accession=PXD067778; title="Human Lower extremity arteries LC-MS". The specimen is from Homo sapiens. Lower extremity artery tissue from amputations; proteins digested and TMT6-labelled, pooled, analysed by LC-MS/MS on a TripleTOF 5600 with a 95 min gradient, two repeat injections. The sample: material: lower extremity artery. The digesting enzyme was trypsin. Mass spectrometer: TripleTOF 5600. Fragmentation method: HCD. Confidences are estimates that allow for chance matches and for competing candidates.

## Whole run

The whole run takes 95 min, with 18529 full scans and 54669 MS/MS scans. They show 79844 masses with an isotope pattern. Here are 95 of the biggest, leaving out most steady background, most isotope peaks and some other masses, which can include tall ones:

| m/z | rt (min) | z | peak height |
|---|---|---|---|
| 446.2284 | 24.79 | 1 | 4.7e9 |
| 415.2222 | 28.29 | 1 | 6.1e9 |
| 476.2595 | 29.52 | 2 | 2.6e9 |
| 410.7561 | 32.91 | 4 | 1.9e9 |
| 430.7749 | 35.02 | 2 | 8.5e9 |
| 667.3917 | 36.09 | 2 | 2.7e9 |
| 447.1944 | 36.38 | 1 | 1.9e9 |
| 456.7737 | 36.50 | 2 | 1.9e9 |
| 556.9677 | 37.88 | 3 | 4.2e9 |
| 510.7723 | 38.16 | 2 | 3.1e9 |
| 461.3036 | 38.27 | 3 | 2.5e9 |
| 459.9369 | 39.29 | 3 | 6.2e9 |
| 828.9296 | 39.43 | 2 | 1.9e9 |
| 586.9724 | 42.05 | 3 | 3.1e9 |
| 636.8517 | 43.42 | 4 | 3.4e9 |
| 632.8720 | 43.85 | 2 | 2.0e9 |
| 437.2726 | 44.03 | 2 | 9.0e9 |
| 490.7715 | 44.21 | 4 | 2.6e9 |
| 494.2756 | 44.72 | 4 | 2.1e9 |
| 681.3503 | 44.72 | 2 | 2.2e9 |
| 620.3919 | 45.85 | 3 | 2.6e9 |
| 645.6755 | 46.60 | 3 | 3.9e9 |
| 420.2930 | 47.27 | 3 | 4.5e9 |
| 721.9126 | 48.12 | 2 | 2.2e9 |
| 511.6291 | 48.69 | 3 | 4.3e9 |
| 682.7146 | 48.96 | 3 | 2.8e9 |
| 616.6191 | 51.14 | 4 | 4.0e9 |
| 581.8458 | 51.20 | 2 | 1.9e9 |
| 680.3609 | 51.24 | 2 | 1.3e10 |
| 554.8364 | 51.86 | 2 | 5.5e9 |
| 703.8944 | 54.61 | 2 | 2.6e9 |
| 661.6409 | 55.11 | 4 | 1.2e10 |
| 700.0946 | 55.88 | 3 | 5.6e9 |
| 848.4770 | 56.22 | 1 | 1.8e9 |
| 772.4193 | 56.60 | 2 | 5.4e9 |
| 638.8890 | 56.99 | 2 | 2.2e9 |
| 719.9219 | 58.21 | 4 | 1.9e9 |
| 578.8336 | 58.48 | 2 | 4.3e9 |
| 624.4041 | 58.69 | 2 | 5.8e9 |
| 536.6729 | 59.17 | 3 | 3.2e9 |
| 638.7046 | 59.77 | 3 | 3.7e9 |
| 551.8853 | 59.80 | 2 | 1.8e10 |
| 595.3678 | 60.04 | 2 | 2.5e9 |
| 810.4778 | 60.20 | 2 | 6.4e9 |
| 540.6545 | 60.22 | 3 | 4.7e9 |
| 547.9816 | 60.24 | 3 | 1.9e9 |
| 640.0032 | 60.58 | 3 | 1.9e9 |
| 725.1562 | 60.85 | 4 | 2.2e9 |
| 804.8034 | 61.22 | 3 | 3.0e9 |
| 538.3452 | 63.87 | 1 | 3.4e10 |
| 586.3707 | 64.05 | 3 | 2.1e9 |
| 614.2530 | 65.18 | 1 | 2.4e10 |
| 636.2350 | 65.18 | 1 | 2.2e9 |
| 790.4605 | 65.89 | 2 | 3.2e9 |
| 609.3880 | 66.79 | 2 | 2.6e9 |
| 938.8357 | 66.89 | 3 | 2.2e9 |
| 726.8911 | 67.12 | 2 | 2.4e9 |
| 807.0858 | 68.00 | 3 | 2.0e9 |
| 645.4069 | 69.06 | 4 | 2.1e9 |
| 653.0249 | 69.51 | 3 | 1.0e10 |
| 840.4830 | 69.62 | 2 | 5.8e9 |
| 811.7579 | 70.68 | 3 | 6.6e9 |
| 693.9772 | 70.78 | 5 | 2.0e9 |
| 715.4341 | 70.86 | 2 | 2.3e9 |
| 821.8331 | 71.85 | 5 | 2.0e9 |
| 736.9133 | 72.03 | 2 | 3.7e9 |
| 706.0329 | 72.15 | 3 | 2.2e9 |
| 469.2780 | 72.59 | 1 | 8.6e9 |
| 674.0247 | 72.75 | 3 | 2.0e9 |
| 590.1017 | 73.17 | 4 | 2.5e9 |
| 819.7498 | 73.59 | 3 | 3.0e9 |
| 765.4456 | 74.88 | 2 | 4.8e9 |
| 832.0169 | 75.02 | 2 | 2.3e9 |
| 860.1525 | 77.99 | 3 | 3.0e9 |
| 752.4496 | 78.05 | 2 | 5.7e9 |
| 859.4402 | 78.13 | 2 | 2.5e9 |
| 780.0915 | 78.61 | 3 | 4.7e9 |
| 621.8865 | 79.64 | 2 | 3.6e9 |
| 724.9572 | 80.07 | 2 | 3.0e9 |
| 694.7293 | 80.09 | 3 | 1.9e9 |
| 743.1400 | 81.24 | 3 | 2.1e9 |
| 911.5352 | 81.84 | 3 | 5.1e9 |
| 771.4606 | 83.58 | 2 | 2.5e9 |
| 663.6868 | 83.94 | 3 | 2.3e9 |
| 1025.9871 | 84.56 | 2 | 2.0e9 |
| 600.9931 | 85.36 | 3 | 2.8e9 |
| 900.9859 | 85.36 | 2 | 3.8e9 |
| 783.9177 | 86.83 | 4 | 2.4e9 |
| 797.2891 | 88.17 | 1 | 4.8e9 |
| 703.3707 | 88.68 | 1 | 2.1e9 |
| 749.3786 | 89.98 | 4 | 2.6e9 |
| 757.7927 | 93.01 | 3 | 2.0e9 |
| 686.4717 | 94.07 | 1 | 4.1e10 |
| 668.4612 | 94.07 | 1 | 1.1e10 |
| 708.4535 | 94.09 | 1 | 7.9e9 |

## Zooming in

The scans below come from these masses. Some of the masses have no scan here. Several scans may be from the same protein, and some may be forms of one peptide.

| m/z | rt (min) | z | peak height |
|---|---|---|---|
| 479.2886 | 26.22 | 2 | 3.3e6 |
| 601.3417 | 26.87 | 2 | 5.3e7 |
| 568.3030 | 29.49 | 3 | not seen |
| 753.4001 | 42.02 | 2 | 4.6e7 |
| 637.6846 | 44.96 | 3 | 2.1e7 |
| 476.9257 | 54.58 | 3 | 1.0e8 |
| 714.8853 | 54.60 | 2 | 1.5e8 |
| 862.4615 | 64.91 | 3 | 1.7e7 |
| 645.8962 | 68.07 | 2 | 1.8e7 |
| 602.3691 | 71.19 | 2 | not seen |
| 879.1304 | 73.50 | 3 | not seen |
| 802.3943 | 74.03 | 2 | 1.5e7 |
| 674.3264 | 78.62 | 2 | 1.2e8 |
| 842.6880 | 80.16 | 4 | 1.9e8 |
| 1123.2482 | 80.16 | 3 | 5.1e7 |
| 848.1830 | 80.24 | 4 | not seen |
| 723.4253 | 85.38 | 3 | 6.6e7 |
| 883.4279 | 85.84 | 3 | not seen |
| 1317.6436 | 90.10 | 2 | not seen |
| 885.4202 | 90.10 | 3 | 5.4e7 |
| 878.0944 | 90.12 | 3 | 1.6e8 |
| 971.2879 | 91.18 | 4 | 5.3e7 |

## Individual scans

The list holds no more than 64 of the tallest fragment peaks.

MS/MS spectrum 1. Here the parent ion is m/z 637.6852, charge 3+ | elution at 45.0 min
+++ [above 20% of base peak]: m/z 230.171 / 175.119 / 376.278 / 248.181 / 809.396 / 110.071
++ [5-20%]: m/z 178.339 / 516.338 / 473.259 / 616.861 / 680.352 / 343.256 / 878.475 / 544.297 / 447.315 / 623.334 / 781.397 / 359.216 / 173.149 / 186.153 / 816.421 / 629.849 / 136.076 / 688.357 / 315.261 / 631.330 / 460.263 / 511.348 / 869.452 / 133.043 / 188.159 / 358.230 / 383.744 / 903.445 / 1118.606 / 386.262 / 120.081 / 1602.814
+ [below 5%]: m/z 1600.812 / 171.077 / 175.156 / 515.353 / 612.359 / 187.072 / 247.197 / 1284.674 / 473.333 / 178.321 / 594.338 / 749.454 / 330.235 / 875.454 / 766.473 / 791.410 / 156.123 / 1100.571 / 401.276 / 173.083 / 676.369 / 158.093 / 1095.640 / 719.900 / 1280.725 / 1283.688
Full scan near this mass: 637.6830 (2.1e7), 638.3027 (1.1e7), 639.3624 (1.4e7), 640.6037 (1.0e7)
Best candidate: (tmt)-QDASGQSLESFK(tmt)R [confident]
Protein: Myosin-binding protein C, fast-type (MYBPC2, Q14324)
Assigned peaks:
175.12	y1 +R
766.47	y4 +SFK(tmt)
383.74	y4^2+
1095.64	y7 +SLE
612.36	y8^2+ +Q
1280.73	y9 +G
719.90	y11^2+ +AS
358.23	b1 +(tmt)-Q
473.26	b2 +D
544.30	b3 +A
631.33	b4 +S
688.36	b5 +G
816.42	b6 +Q
903.45	b7 +S
158.09	y1-NH3
515.35	y2-NH3
749.45	y4-NH3
330.24	a1
875.45	a7
120.08	Imm-F
230.17	intact tag

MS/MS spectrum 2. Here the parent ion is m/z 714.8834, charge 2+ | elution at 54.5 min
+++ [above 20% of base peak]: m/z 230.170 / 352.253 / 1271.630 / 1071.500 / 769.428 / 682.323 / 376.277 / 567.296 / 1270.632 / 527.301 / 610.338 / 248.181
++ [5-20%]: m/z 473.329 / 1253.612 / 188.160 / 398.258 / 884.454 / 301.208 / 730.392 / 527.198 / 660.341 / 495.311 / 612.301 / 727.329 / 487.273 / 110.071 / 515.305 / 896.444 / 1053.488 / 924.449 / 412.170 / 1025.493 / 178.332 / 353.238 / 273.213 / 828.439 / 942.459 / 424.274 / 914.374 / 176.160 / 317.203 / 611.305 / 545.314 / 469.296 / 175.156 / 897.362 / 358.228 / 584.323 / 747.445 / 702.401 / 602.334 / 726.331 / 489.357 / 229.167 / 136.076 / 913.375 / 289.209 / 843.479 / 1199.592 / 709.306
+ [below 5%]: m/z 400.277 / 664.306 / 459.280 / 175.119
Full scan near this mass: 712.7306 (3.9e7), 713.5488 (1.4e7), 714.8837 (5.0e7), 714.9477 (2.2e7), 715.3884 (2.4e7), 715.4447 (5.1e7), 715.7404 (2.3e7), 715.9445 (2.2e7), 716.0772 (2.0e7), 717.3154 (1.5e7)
Best candidate: (tmt)-SIDDLEEK(tmt) and a sodium ion in place of a proton (+21.982 Da), position not fixed by the fragments [probable]
Protein: Isoform 3 of Tropomyosin alpha-1 chain (TPM1, P09493-3) (or a close relative)
Assigned peaks:
376.28	y1 +K(tmt)
527.30	y2 +E(na)
769.43	y4 +LE
884.45	y5 +D
317.20	b1 +(tmt)-S
545.31	b3 +ID
660.34	b4 +D
1053.49	b7 +LEE(na)
289.21	a1
1025.49	a7
230.17	intact tag

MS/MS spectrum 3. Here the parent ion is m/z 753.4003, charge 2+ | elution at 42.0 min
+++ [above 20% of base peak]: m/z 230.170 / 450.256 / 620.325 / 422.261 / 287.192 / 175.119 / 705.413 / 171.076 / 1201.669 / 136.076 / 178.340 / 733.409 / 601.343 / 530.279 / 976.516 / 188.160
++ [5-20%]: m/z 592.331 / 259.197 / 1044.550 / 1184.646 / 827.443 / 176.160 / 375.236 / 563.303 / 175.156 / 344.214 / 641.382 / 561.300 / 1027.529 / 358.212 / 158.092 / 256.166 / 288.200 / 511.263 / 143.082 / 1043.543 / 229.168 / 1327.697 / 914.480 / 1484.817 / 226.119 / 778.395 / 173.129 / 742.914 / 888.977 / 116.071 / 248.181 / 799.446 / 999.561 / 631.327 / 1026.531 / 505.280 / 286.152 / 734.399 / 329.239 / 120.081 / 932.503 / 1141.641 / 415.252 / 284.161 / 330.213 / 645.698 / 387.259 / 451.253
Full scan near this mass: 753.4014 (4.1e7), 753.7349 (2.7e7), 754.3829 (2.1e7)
Best candidate: (tmt)-NAN(deam)TFISPQQR [likely]
Protein: Matrix Gla protein (MGP, P08493), if the peptide is right
Assigned peaks:
175.12	y1 +R
976.52	y8
344.21	b1 +(tmt)-N
415.25	b2 +A
530.28	b3 +N(deam)
631.33	b4 +T
778.40	b5 +F
158.09	y1-NH3
286.15	y2-NH3
511.26	y4-NH3
387.26	a2
120.08	Imm-F
230.17	intact tag

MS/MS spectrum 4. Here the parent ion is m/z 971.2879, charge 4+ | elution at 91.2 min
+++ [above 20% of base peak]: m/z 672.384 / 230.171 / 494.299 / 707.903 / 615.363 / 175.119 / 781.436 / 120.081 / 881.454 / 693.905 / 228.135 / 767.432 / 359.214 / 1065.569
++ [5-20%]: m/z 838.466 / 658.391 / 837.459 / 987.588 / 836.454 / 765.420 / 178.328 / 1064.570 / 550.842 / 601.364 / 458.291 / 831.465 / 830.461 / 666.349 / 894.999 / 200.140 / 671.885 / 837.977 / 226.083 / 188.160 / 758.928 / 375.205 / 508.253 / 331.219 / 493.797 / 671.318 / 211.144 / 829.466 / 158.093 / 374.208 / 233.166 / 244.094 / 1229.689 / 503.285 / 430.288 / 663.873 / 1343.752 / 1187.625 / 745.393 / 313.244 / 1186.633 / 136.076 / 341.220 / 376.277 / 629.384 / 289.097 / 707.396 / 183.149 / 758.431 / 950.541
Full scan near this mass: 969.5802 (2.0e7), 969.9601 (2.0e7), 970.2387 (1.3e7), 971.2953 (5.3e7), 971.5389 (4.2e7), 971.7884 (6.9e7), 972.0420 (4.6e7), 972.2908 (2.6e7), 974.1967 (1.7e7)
Best candidate: (tmt)-EVK(tmt)GDLENAFLNLVQC(cam)IQNK(tmt)PLYFADR [confident]
Protein: Annexin A2 (ANXA2, P07355)
Assigned peaks:
175.12	y1 +R
508.25	y4 +FAD
671.32	y5 +Y
881.45	y7 +PL
359.21	b1 +(tmt)-E
987.59	b5
494.30	b5^2+
550.84	b6^2+ +L
615.36	b7^2+ +E
1343.75	b8 +N
672.38	b8^2+
707.90	b9^2+ +A
781.44	b10^2+ +F
837.98	b11^2+ +L
895.00	b12^2+ +N
158.09	y1-NH3
663.87	b8-NH3^2+
829.47	b11-NH3^2+
331.22	a1
430.29	a2
183.15	int. PL-CO
200.14	int. LN-CO
211.14	int. PL
226.08	int. EN-H2O
228.14	int. LN
244.09	int. EN
289.10	int. QC(cam)
341.22	int. LNL
374.21	int. PLY
375.21	int. FLN
629.38	int. VK(tmt)GD
120.08	Imm-F
136.08	Imm-Y
230.17	intact tag

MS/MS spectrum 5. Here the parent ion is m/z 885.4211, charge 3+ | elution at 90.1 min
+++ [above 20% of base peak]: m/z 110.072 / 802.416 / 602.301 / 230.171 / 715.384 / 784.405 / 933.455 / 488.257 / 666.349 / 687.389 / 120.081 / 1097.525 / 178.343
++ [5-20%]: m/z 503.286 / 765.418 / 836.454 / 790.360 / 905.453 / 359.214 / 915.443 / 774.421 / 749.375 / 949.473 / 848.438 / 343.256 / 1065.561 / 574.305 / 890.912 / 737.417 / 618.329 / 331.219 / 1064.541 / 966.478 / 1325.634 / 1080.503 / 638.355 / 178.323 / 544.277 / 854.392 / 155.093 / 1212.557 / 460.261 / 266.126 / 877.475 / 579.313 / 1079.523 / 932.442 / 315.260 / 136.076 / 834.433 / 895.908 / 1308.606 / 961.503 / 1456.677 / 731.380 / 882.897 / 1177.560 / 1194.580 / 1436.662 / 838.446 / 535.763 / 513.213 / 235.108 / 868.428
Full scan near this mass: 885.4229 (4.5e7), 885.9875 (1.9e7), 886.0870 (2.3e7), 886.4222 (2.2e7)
Best candidate: (tmt)-EENLSMHQMLDQTLLELNNM plus a sodium ion in place of a proton (+21.982 Da), site not determined [probable]
Protein: Isoform 3 of Tropomyosin alpha-1 chain (TPM1, P09493-3) (or a close relative)
Assigned peaks:
868.43	y7
1097.53	y9 +QT
1212.56	y10 +D
1325.63	y11 +L
1456.68	y12 +M
359.21	b1 +(tmt)-E
488.26	b2 +E
602.30	b3 +N
715.38	b4 +L
802.42	b5 +S
933.46	b6 +M
535.76	b7^2+ +H
1079.52	y9-H2O
1080.50	y9-NH3
1308.61	y11-NH3
784.41	b5-H2O
915.44	b6-H2O
331.22	a1
460.26	a2
574.31	a3
687.39	a4
774.42	a5
266.13	int. HQ
110.07	Imm-H
230.17	intact tag

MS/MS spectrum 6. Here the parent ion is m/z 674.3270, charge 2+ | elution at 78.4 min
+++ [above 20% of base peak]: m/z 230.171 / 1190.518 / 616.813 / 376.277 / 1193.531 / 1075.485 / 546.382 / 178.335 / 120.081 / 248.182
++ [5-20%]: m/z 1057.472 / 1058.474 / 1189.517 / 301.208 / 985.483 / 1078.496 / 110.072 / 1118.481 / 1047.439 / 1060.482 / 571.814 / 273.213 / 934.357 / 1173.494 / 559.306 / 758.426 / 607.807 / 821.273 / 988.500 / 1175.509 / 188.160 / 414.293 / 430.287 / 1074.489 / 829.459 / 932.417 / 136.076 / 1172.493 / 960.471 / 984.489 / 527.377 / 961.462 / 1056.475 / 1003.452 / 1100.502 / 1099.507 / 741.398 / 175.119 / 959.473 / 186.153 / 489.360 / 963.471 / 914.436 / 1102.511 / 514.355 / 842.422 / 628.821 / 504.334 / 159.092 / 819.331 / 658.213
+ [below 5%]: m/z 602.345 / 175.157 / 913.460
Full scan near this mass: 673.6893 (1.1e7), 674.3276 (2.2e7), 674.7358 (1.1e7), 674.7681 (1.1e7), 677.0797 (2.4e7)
Best candidate: (tmt)-ALLYLC(cam)GGDD plus a sodium ion in place of a proton (+21.982 Da), site not determined [possible]
Protein: Annexin A2 (ANXA2, P07355) (or a close relative), if the peptide is right
Assigned peaks:
658.21	y6
821.27	y7 +Y
934.36	y8 +L
1047.44	y9 +L
301.21	b1 +(tmt)-A
414.29	b2 +L
527.38	b3 +L
273.21	a1
136.08	Imm-Y
230.17	intact tag

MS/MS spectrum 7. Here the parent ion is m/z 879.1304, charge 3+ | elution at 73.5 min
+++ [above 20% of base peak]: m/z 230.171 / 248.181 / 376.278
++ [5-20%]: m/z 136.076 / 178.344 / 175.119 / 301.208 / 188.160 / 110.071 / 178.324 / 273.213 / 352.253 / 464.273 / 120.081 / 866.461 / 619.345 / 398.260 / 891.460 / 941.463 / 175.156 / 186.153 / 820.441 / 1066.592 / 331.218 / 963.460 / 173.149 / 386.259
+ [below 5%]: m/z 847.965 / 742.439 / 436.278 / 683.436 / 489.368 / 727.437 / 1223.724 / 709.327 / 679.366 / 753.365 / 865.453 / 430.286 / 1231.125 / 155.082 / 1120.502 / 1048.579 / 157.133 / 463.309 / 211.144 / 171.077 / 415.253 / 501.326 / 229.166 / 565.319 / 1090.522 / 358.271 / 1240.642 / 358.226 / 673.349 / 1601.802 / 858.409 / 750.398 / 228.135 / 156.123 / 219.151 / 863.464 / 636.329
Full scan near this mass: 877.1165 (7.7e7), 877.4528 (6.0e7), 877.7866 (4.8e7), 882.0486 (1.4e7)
Best candidate: (tmt)-AYTNFDAERDALNIETAIK(tmt) and a sodium ion in place of a proton (+21.982 Da), position not fixed by the fragments [possible]
Protein: Annexin A2 (ANXA2, P07355) (or a close relative), if the peptide is right
Assigned peaks:
376.28	y1 +K(tmt)
489.37	y2 +I
1223.72	y9
847.97	y13^2+
301.21	b1 +(tmt)-A
464.27	b2 +Y
565.32	b3 +T
679.37	b4 +N
941.46	b6 +FD
273.21	a1
436.28	a2
120.08	Imm-F
136.08	Imm-Y
230.17	intact tag

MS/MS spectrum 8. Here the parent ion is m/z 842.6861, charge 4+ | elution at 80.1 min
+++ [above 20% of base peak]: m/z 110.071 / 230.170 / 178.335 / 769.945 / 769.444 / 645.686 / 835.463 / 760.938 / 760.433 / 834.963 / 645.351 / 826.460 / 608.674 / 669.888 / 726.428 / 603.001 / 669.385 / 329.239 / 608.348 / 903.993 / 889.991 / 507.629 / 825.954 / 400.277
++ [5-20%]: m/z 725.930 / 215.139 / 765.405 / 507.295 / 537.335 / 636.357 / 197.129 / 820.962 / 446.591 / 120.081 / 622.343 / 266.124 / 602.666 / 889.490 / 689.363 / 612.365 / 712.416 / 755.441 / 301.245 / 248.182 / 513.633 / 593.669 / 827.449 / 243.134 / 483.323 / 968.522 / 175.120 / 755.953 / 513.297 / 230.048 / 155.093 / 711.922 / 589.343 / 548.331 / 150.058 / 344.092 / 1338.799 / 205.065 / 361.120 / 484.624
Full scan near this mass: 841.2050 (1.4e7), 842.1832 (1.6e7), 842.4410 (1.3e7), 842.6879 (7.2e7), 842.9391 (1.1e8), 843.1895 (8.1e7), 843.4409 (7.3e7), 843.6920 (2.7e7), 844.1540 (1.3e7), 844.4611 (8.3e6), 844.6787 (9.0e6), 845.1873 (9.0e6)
Best candidate: (tmt)-VAHAK(tmt)EENLSMHQMLDQTLLELNNM [confident]
Protein: Isoform 3 of Tropomyosin alpha-1 chain (TPM1, P09493-3) (or a close relative)
Assigned peaks:
150.06	y1 +M
329.24	b1 +(tmt)-V
400.28	b2 +A
537.34	b3 +H
483.32	b5^2+ +AK(tmt)
612.37	b7^2+ +EE
669.39	b8^2+ +N
446.59	b8^3+
725.93	b9^2+ +L
769.44	b10^2+ +S
513.30	b10^3+
834.96	b11^2+ +M
602.67	b12^3+ +H
645.35	b13^3+ +Q
361.12	y3-NH3
760.43	b10-H2O^2+
760.94	b10-NH3^2+
825.95	b11-H2O^2+
826.46	b11-NH3^2+
301.25	a1
110.07	Imm-H
230.17	intact tag
513.63	b10^3+ isotope
603.00	b12^3+ isotope
645.69	b13^3+ isotope
669.89	b8^2+ isotope
726.43	b9^2+ isotope
769.95	b10^2+ isotope
835.46	b11^2+ isotope

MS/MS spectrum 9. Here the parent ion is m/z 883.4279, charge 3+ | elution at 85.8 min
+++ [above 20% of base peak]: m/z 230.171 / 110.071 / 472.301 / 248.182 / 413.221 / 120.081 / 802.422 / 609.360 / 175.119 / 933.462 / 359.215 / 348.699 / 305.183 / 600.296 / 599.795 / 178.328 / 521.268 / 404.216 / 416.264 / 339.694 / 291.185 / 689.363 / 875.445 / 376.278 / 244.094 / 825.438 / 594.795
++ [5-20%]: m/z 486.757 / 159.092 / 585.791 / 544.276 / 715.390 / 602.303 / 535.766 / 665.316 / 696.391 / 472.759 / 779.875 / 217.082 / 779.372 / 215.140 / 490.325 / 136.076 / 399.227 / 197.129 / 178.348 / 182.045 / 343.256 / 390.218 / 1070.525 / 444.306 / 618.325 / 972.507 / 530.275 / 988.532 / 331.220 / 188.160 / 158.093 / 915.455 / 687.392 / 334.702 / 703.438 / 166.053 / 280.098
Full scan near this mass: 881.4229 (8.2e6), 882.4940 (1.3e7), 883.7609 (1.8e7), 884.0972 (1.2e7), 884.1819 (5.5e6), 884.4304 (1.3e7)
Relative to scan 5, the neutral mass is about 5.98 Da lighter. The peaks in common include that scan's b1, b3, b4, b5, b6 and b7^2+.
Best candidate: (tmt)-EENLSMHQMLDQTLLELNNM(ox) [confident]
Protein: Isoform 3 of Tropomyosin alpha-1 chain (TPM1, P09493-3) (or a close relative)
Assigned peaks:
166.05	y1 +M(ox)
280.10	y2 +N
359.22	b1 +(tmt)-E
602.30	b3 +EN
715.39	b4 +L
802.42	b5 +S
933.46	b6 +M
1070.53	b7 +H
535.77	b7^2+
599.80	b8^2+ +Q
665.32	b9^2+ +M
779.37	b11^2+ +LD
915.46	b6-H2O
331.22	a1
687.39	a4
110.07	Imm-H
230.17	intact tag
600.30	b8^2+ isotope
779.88	b11^2+ isotope
Likely also present: (tmt)-ELHSEFSEVMNEIWASDQIR, 3+, precursor 883.77. Ions: y1 175.12, y3 416.26, b2 472.30, b3 609.36, y5 618.33, y6 689.36, b4 696.39, b5 825.44, y7 875.45, b6 972.51, y8 988.53

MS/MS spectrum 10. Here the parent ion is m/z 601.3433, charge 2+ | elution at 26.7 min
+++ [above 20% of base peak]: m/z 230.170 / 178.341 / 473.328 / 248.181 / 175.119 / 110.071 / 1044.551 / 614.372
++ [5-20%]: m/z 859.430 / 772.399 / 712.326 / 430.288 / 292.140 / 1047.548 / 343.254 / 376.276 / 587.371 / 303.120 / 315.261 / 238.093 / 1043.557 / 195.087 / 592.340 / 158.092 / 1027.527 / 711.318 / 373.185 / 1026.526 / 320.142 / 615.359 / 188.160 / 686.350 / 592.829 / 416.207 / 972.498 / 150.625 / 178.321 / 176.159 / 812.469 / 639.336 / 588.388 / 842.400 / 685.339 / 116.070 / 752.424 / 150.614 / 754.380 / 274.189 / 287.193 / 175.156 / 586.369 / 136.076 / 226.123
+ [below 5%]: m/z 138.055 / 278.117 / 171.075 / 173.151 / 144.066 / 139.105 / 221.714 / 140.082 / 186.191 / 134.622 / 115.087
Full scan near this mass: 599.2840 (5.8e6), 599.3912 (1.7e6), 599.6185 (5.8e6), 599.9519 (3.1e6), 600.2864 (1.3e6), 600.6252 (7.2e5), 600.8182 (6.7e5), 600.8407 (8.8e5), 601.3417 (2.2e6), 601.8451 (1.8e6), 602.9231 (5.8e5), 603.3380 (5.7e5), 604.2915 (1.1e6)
Best candidate: unassigned

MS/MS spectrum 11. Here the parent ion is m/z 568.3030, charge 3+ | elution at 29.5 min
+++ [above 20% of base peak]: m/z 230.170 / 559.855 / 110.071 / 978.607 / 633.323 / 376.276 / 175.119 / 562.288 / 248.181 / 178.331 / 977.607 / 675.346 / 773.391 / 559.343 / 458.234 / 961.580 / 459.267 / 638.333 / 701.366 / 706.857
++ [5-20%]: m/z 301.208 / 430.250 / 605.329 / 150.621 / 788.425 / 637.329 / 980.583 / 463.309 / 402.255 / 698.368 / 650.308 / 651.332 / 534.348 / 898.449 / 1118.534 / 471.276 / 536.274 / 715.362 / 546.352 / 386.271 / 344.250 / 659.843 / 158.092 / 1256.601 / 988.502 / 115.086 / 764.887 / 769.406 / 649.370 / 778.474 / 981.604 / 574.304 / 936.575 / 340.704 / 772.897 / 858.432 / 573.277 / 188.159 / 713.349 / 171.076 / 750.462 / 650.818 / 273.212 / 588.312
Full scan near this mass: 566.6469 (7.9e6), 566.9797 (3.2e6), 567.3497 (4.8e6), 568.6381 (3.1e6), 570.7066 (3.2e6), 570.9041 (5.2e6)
Best candidate: (tmt)-AEERAELSEGQVR [confident]
Protein: Isoform 3 of Tropomyosin alpha-1 chain (TPM1, P09493-3) (or a close relative)
Assigned peaks:
175.12	y1 +R
459.27	y4 +GQV
588.31	y5 +E
675.35	y6 +S
788.43	y7 +L
988.50	y9 +AE
637.33	y11^2+ +ER
301.21	b1 +(tmt)-A
430.25	b2 +E
458.23	b6^2+
651.33	b10^2+
715.36	b11^2+ +Q
764.89	b12^2+ +V
158.09	y1-NH3
698.37	b4-NH3
769.41	b5-NH3
898.45	b6-NH3
706.86	b11-NH3^2+
273.21	a1
402.26	a2
230.17	intact tag

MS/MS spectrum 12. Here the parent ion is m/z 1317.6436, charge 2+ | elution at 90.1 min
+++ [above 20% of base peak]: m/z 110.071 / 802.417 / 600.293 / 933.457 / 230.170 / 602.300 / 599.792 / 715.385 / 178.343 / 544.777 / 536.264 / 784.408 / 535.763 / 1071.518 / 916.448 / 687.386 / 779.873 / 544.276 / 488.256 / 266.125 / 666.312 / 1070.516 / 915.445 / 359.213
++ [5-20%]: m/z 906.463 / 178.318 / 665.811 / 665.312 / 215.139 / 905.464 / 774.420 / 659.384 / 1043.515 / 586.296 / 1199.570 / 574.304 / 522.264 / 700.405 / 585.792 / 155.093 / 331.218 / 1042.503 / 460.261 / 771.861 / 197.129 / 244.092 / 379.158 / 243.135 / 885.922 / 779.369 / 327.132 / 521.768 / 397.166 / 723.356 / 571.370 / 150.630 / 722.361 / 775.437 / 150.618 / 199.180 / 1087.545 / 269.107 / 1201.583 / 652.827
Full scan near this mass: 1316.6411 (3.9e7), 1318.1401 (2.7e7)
Best candidate: (tmt)-EENLSMHQMLDQTLLELNNM with an M+2 precursor [probable]
Protein: Isoform 3 of Tropomyosin alpha-1 chain (TPM1, P09493-3) (or a close relative)
Assigned peaks:
359.21	b1 +(tmt)-E
488.26	b2 +E
602.30	b3 +N
715.39	b4 +L
802.42	b5 +S
933.46	b6 +M
1070.52	b7 +H
779.37	b11^2+
1071.52	b16^2+
784.41	b5-H2O
915.45	b6-H2O
331.22	a1
460.26	a2
574.30	a3
687.39	a4
774.42	a5
905.46	a6
397.17	int. MHQ
110.07	Imm-H
230.17	intact tag
779.87	b11^2+ isotope
906.46	a6 isotope
916.45	b6-H2O isotope

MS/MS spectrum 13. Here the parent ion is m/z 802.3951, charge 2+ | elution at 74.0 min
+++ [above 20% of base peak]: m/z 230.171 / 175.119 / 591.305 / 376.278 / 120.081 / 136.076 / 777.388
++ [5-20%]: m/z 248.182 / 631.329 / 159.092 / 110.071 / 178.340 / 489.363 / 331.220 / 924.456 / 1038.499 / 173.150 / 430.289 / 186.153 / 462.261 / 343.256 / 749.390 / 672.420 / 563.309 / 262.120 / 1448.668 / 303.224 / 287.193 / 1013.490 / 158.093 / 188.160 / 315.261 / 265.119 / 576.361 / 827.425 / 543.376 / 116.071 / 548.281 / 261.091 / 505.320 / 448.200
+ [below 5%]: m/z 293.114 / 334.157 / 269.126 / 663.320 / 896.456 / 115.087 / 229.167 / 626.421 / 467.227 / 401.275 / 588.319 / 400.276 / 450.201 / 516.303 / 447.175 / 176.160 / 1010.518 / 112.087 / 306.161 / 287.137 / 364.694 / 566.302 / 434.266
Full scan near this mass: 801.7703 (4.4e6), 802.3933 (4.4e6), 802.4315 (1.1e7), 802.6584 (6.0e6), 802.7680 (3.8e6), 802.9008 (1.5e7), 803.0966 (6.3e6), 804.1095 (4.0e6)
Best candidate: (tmt)-TMEWFNVYER [confident]
Protein: Myosin-binding protein C, fast-type (MYBPC2, Q14324)
Assigned peaks:
175.12	y1 +R
467.23	y3 +YE
566.30	y4 +V
1013.49	y7 +WFN
331.22	b1 +(tmt)-T
462.26	b2 +M
591.31	b3 +E
777.39	b4 +W
924.46	b5 +F
1038.50	b6 +N
158.09	y1-NH3
287.14	y2-NH3
450.20	y3-NH3
548.28	y4-H2O
663.32	y5-NH3
303.22	a1
434.27	a2
563.31	a3
749.39	a4
896.46	a5
447.18	int. MEW
448.20	int. WFN
112.09	Imm-R-NH3
120.08	Imm-F
136.08	Imm-Y
159.09	Imm-W
230.17	intact tag

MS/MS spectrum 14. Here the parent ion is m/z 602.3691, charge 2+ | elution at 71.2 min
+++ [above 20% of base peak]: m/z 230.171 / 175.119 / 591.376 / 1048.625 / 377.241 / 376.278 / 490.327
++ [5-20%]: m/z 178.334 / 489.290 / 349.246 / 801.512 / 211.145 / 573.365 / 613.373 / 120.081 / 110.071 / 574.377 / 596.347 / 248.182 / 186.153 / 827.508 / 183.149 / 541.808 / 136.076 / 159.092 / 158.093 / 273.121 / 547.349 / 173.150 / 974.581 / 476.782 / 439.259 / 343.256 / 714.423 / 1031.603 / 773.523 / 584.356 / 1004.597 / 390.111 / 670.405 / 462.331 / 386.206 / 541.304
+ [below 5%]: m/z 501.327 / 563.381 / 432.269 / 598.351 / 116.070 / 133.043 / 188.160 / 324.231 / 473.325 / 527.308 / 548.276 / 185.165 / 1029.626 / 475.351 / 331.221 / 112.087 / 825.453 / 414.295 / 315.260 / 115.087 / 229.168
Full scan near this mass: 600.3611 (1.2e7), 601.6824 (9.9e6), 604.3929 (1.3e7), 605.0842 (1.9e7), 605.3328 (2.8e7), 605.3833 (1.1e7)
Best candidate: (tmt)-FLTPLIDR [confident]
Protein: Myosin-binding protein C, fast-type (MYBPC2, Q14324)
Assigned peaks:
175.12	y1 +R
613.37	y5
714.42	y6 +T
827.51	y7 +L
377.24	b1 +(tmt)-F
490.33	b2 +L
591.38	b3 +T
801.51	b5 +PL
1029.63	b7 +ID
158.09	y1-NH3
273.12	y2-NH3
386.21	y3-NH3
596.35	y5-NH3
573.37	b3-H2O
349.25	a1
462.33	a2
563.38	a3
773.52	a5
183.15	int. PL-CO
211.15	int. PL
324.23	int. PLI
439.26	int. PLID
112.09	Imm-R-NH3
120.08	Imm-F
230.17	intact tag

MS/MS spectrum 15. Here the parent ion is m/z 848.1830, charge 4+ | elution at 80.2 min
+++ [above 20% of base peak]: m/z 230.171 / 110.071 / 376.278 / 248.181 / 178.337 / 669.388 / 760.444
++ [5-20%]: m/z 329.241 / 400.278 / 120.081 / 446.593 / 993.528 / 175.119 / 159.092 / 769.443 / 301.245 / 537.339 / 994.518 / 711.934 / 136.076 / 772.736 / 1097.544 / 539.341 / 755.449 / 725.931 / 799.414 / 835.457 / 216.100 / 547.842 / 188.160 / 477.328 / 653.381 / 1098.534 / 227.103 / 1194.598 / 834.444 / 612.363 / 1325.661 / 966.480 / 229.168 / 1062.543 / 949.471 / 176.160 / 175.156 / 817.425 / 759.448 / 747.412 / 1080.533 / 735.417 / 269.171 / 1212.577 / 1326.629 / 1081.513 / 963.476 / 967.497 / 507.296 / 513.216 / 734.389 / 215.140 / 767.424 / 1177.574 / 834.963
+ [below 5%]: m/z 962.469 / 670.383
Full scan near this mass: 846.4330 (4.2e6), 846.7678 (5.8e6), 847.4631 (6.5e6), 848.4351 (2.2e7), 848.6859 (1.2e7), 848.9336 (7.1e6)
Compared with scan 8, this peptide measures about 21.99 Da heavier. Recurring here: scan 8's b2, b3, b7^2+, b8^2+, b8^3+, b9^2+, b10^2+ and b11^2+.
Best candidate: (tmt)-VAHAK(tmt)EENLSMHQMLDQTLLELNNM plus a sodium ion in place of a proton (+21.982 Da), site not determined [probable]
Protein: Isoform 3 of Tropomyosin alpha-1 chain (TPM1, P09493-3) (or a close relative)
Assigned peaks:
1097.54	y9
1212.58	y10 +D
1325.66	y11 +L
329.24	b1 +(tmt)-V
400.28	b2 +A
537.34	b3 +H
269.17	b3^2+
547.84	b6^2+ +AK(tmt)E
612.36	b7^2+ +E
669.39	b8^2+ +N
446.59	b8^3+
725.93	b9^2+ +L
769.44	b10^2+ +S
834.96	b11^2+ +M
760.44	b10-H2O^2+
301.25	a1
110.07	Imm-H
230.17	intact tag
835.46	b11^2+ isotope

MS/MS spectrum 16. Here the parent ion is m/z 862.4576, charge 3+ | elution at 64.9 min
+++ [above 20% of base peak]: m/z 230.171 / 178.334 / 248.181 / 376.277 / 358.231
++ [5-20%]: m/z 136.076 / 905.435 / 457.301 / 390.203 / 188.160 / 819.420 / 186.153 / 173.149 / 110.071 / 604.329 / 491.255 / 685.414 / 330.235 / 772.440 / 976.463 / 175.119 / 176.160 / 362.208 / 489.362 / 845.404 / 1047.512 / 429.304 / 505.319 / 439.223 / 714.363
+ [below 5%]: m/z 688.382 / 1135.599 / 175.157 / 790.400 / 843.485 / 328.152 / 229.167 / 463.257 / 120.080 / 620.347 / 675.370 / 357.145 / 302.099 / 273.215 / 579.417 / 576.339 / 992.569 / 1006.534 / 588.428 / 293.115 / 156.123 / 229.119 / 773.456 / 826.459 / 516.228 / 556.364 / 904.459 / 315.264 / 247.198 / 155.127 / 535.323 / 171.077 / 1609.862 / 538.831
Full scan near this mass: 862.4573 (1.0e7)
Best candidate: (tmt)-C(cam)TLADDAAYEVAVK(tmt)DEK(tmt) [probable]
Protein: Myosin-binding protein C, fast-type (MYBPC2, Q14324)
Assigned peaks:
376.28	y1 +K(tmt)
505.32	y2 +E
620.35	y3 +D
390.20	b1 +(tmt)-C(cam)
491.26	b2 +T
604.33	b3 +L
675.37	b4 +A
790.40	b5 +D
905.44	b6 +D
976.46	b7 +A
1047.51	b8 +A
362.21	a1
463.26	a2
576.34	a3
302.10	int. ADD
136.08	Imm-Y
230.17	intact tag

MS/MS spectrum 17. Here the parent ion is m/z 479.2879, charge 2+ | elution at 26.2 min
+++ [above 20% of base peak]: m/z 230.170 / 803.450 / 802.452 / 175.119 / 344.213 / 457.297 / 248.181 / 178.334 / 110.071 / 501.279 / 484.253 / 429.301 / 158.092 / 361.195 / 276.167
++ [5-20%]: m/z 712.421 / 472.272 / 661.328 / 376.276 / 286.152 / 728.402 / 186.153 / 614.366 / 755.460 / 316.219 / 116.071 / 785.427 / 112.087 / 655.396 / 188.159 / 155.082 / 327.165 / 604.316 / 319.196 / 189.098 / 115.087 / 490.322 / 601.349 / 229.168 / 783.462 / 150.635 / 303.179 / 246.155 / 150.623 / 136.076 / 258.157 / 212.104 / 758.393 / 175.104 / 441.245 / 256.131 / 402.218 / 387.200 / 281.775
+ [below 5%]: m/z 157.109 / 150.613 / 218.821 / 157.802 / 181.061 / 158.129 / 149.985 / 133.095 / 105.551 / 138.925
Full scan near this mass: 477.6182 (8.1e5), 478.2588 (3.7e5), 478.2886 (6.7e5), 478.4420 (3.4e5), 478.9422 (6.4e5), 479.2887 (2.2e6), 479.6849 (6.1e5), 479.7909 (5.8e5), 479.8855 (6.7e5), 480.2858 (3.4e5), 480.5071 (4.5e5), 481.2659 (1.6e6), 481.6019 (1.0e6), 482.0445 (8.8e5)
Best candidate: (tmt)-NLPTGAR [confident]
Protein: Myosin-binding protein C, fast-type (MYBPC2, Q14324)
Assigned peaks:
175.12	y1 +R
246.16	y2 +A
303.18	y3 +G
501.28	y5 +PT
614.37	y6 +L
344.21	b1 +(tmt)-N
457.30	b2 +L
655.40	b4 +PT
712.42	b5 +G
783.46	b6 +A
157.11	y1-H2O
158.09	y1-NH3
286.15	y3-NH3
387.20	y4-NH3
484.25	y5-NH3
316.22	a1
429.30	a2
755.46	a6
256.13	int. PTG
327.17	int. PTGA
112.09	Imm-R-NH3
230.17	intact tag

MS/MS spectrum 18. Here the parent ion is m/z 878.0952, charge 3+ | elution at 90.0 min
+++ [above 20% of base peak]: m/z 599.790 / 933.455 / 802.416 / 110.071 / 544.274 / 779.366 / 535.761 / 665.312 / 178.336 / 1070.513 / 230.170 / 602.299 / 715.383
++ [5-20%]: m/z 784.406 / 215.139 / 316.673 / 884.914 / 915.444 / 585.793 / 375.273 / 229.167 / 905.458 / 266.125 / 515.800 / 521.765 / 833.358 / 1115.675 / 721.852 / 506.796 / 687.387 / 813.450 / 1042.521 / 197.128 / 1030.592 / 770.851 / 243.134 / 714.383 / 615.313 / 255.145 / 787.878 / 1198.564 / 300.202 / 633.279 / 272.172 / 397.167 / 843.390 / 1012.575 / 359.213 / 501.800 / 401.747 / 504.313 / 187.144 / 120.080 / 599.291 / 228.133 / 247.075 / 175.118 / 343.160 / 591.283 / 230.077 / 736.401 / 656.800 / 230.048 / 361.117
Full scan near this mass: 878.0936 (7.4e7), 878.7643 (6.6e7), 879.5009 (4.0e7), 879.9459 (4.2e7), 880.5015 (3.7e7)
Against scan 9, this peptide measures about 16.00 Da lighter. Shared peaks include scan 9's b4, b5, b6, b7, b7^2+, b8^2+, b9^2+ and b11^2+.
Best candidate: (tmt)-EENLSMHQMLDQTLLELNNM [confident]
Protein: Isoform 3 of Tropomyosin alpha-1 chain (TPM1, P09493-3) (or a close relative)
Assigned peaks:
359.21	b1 +(tmt)-E
602.30	b3 +EN
715.38	b4 +L
802.42	b5 +S
933.46	b6 +M
1070.51	b7 +H
535.76	b7^2+
1198.56	b8 +Q
599.79	b8^2+
665.31	b9^2+ +M
721.85	b10^2+ +L
779.37	b11^2+ +D
843.39	b12^2+ +Q
247.08	y2-NH3
361.12	y3-NH3
784.41	b5-H2O
915.44	b6-H2O
591.28	b8-NH3^2+
656.80	b9-NH3^2+
770.85	b11-NH3^2+
884.91	b13-H2O^2+
687.39	a4
905.46	a6
1042.52	a7
187.14	int. TL-CO
197.13	int. TL-H2O
215.14	int. TL
228.13	int. NL
243.13	int. LE
266.13	int. HQ
397.17	int. MHQ
110.07	Imm-H
230.17	intact tag

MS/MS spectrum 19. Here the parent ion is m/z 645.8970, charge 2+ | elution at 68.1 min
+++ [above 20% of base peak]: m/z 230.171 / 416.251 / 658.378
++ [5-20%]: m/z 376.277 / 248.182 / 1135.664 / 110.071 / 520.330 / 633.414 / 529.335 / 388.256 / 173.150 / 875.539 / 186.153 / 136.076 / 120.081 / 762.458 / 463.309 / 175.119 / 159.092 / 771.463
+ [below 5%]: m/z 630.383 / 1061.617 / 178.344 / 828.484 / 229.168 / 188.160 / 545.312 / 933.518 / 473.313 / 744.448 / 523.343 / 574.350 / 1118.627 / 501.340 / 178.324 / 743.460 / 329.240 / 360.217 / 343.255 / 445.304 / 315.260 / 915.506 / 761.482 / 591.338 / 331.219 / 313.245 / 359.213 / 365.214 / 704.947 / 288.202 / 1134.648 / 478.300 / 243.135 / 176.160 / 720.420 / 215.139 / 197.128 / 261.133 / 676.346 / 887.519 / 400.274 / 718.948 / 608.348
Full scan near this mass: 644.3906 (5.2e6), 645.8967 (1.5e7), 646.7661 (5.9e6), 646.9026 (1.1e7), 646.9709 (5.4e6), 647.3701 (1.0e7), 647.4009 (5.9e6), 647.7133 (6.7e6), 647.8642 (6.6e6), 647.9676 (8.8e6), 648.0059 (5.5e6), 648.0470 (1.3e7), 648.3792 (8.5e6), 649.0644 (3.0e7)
Best candidate: (tmt)-WLELGSK(tmt) [confident]
Protein: Myosin-binding protein C, fast-type (MYBPC2, Q14324)
Assigned peaks:
376.28	y1 +K(tmt)
463.31	y2 +S
520.33	y3 +G
633.41	y4 +L
762.46	y5 +E
875.54	y6 +L
416.25	b1 +(tmt)-W
529.34	b2 +L
658.38	b3 +E
771.46	b4 +L
828.48	b5 +G
744.45	y5-H2O
388.26	a1
501.34	a2
630.38	a3
159.09	Imm-W
230.17	intact tag

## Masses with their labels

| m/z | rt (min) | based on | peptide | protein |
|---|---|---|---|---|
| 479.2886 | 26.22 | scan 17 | (tmt)-NLPTGAR | MYBPC2 |
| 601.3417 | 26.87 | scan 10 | unassigned | - |
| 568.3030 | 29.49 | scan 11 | (tmt)-AEERAELSEGQVR | TPM1 (or a close relative) |
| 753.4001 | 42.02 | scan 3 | (tmt)-NAN(deam)TFISPQQR (uncertain) | MGP, if the peptide is right |
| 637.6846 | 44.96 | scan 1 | (tmt)-QDASGQSLESFK(tmt)R | MYBPC2 |
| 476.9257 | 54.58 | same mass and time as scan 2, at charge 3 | (tmt)-SIDDLEEK(tmt) with a sodium ion in place of a proton (+21.982 Da) (unlocalised) | TPM1 (or a close relative) |
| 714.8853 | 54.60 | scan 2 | (tmt)-SIDDLEEK(tmt) plus a sodium ion in place of a proton (+21.982 Da), site not determined | TPM1 (or a close relative) |
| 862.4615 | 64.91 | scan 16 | (tmt)-C(cam)TLADDAAYEVAVK(tmt)DEK(tmt) | MYBPC2 |
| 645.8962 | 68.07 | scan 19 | (tmt)-WLELGSK(tmt) | MYBPC2 |
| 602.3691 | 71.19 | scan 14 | (tmt)-FLTPLIDR | MYBPC2 |
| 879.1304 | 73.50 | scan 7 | (tmt)-AYTNFDAERDALNIETAIK(tmt) with a sodium ion in place of a proton (+21.982 Da) (unlocalised) (only a guess) | ANXA2 (or a close relative), if the peptide is right |
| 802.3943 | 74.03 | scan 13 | (tmt)-TMEWFNVYER | MYBPC2 |
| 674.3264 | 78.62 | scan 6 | (tmt)-ALLYLC(cam)GGDD, carrying a sodium ion in place of a proton (+21.982 Da) at an undetermined site (only a guess) | ANXA2 (or a close relative), if the peptide is right |
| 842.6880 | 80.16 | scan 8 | (tmt)-VAHAK(tmt)EENLSMHQMLDQTLLELNNM | TPM1 (or a close relative) |
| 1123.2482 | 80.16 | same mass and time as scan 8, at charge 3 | (tmt)-VAHAK(tmt)EENLSMHQMLDQTLLELNNM | TPM1 (or a close relative) |
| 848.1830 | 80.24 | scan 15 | (tmt)-VAHAK(tmt)EENLSMHQMLDQTLLELNNM with a sodium ion in place of a proton (+21.982 Da) (unlocalised) | TPM1 (or a close relative) |
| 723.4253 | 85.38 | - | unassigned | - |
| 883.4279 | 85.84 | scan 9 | (tmt)-EENLSMHQMLDQTLLELNNM(ox) | TPM1 (or a close relative) |
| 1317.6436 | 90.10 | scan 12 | (tmt)-EENLSMHQMLDQTLLELNNM with an M+2 precursor | TPM1 (or a close relative) |
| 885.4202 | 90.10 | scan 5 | (tmt)-EENLSMHQMLDQTLLELNNM and a sodium ion in place of a proton (+21.982 Da), position not fixed by the fragments | TPM1 (or a close relative) |
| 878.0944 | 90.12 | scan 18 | (tmt)-EENLSMHQMLDQTLLELNNM | TPM1 (or a close relative) |
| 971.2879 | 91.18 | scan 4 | (tmt)-EVK(tmt)GDLENAFLNLVQC(cam)IQNK(tmt)PLYFADR | ANXA2 |

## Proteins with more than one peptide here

- Scans 1, 13, 14, 16, 17 and 19: 6 peptides of Myosin-binding protein C, fast-type (MYBPC2, Q14324). These scans cover residues 93-99, 158-170, 318-334, 800-806, 976-985 and 1050-1057 of its 1141 residues.
- Scans 2, 5, 8, 9, 11, 12, 15 and 18: 4 peptides of Isoform 3 of Tropomyosin alpha-1 chain (TPM1, P09493-3). These scans cover residues 179-191 and 252-284 of its 284 residues. Each could also come from a close relative.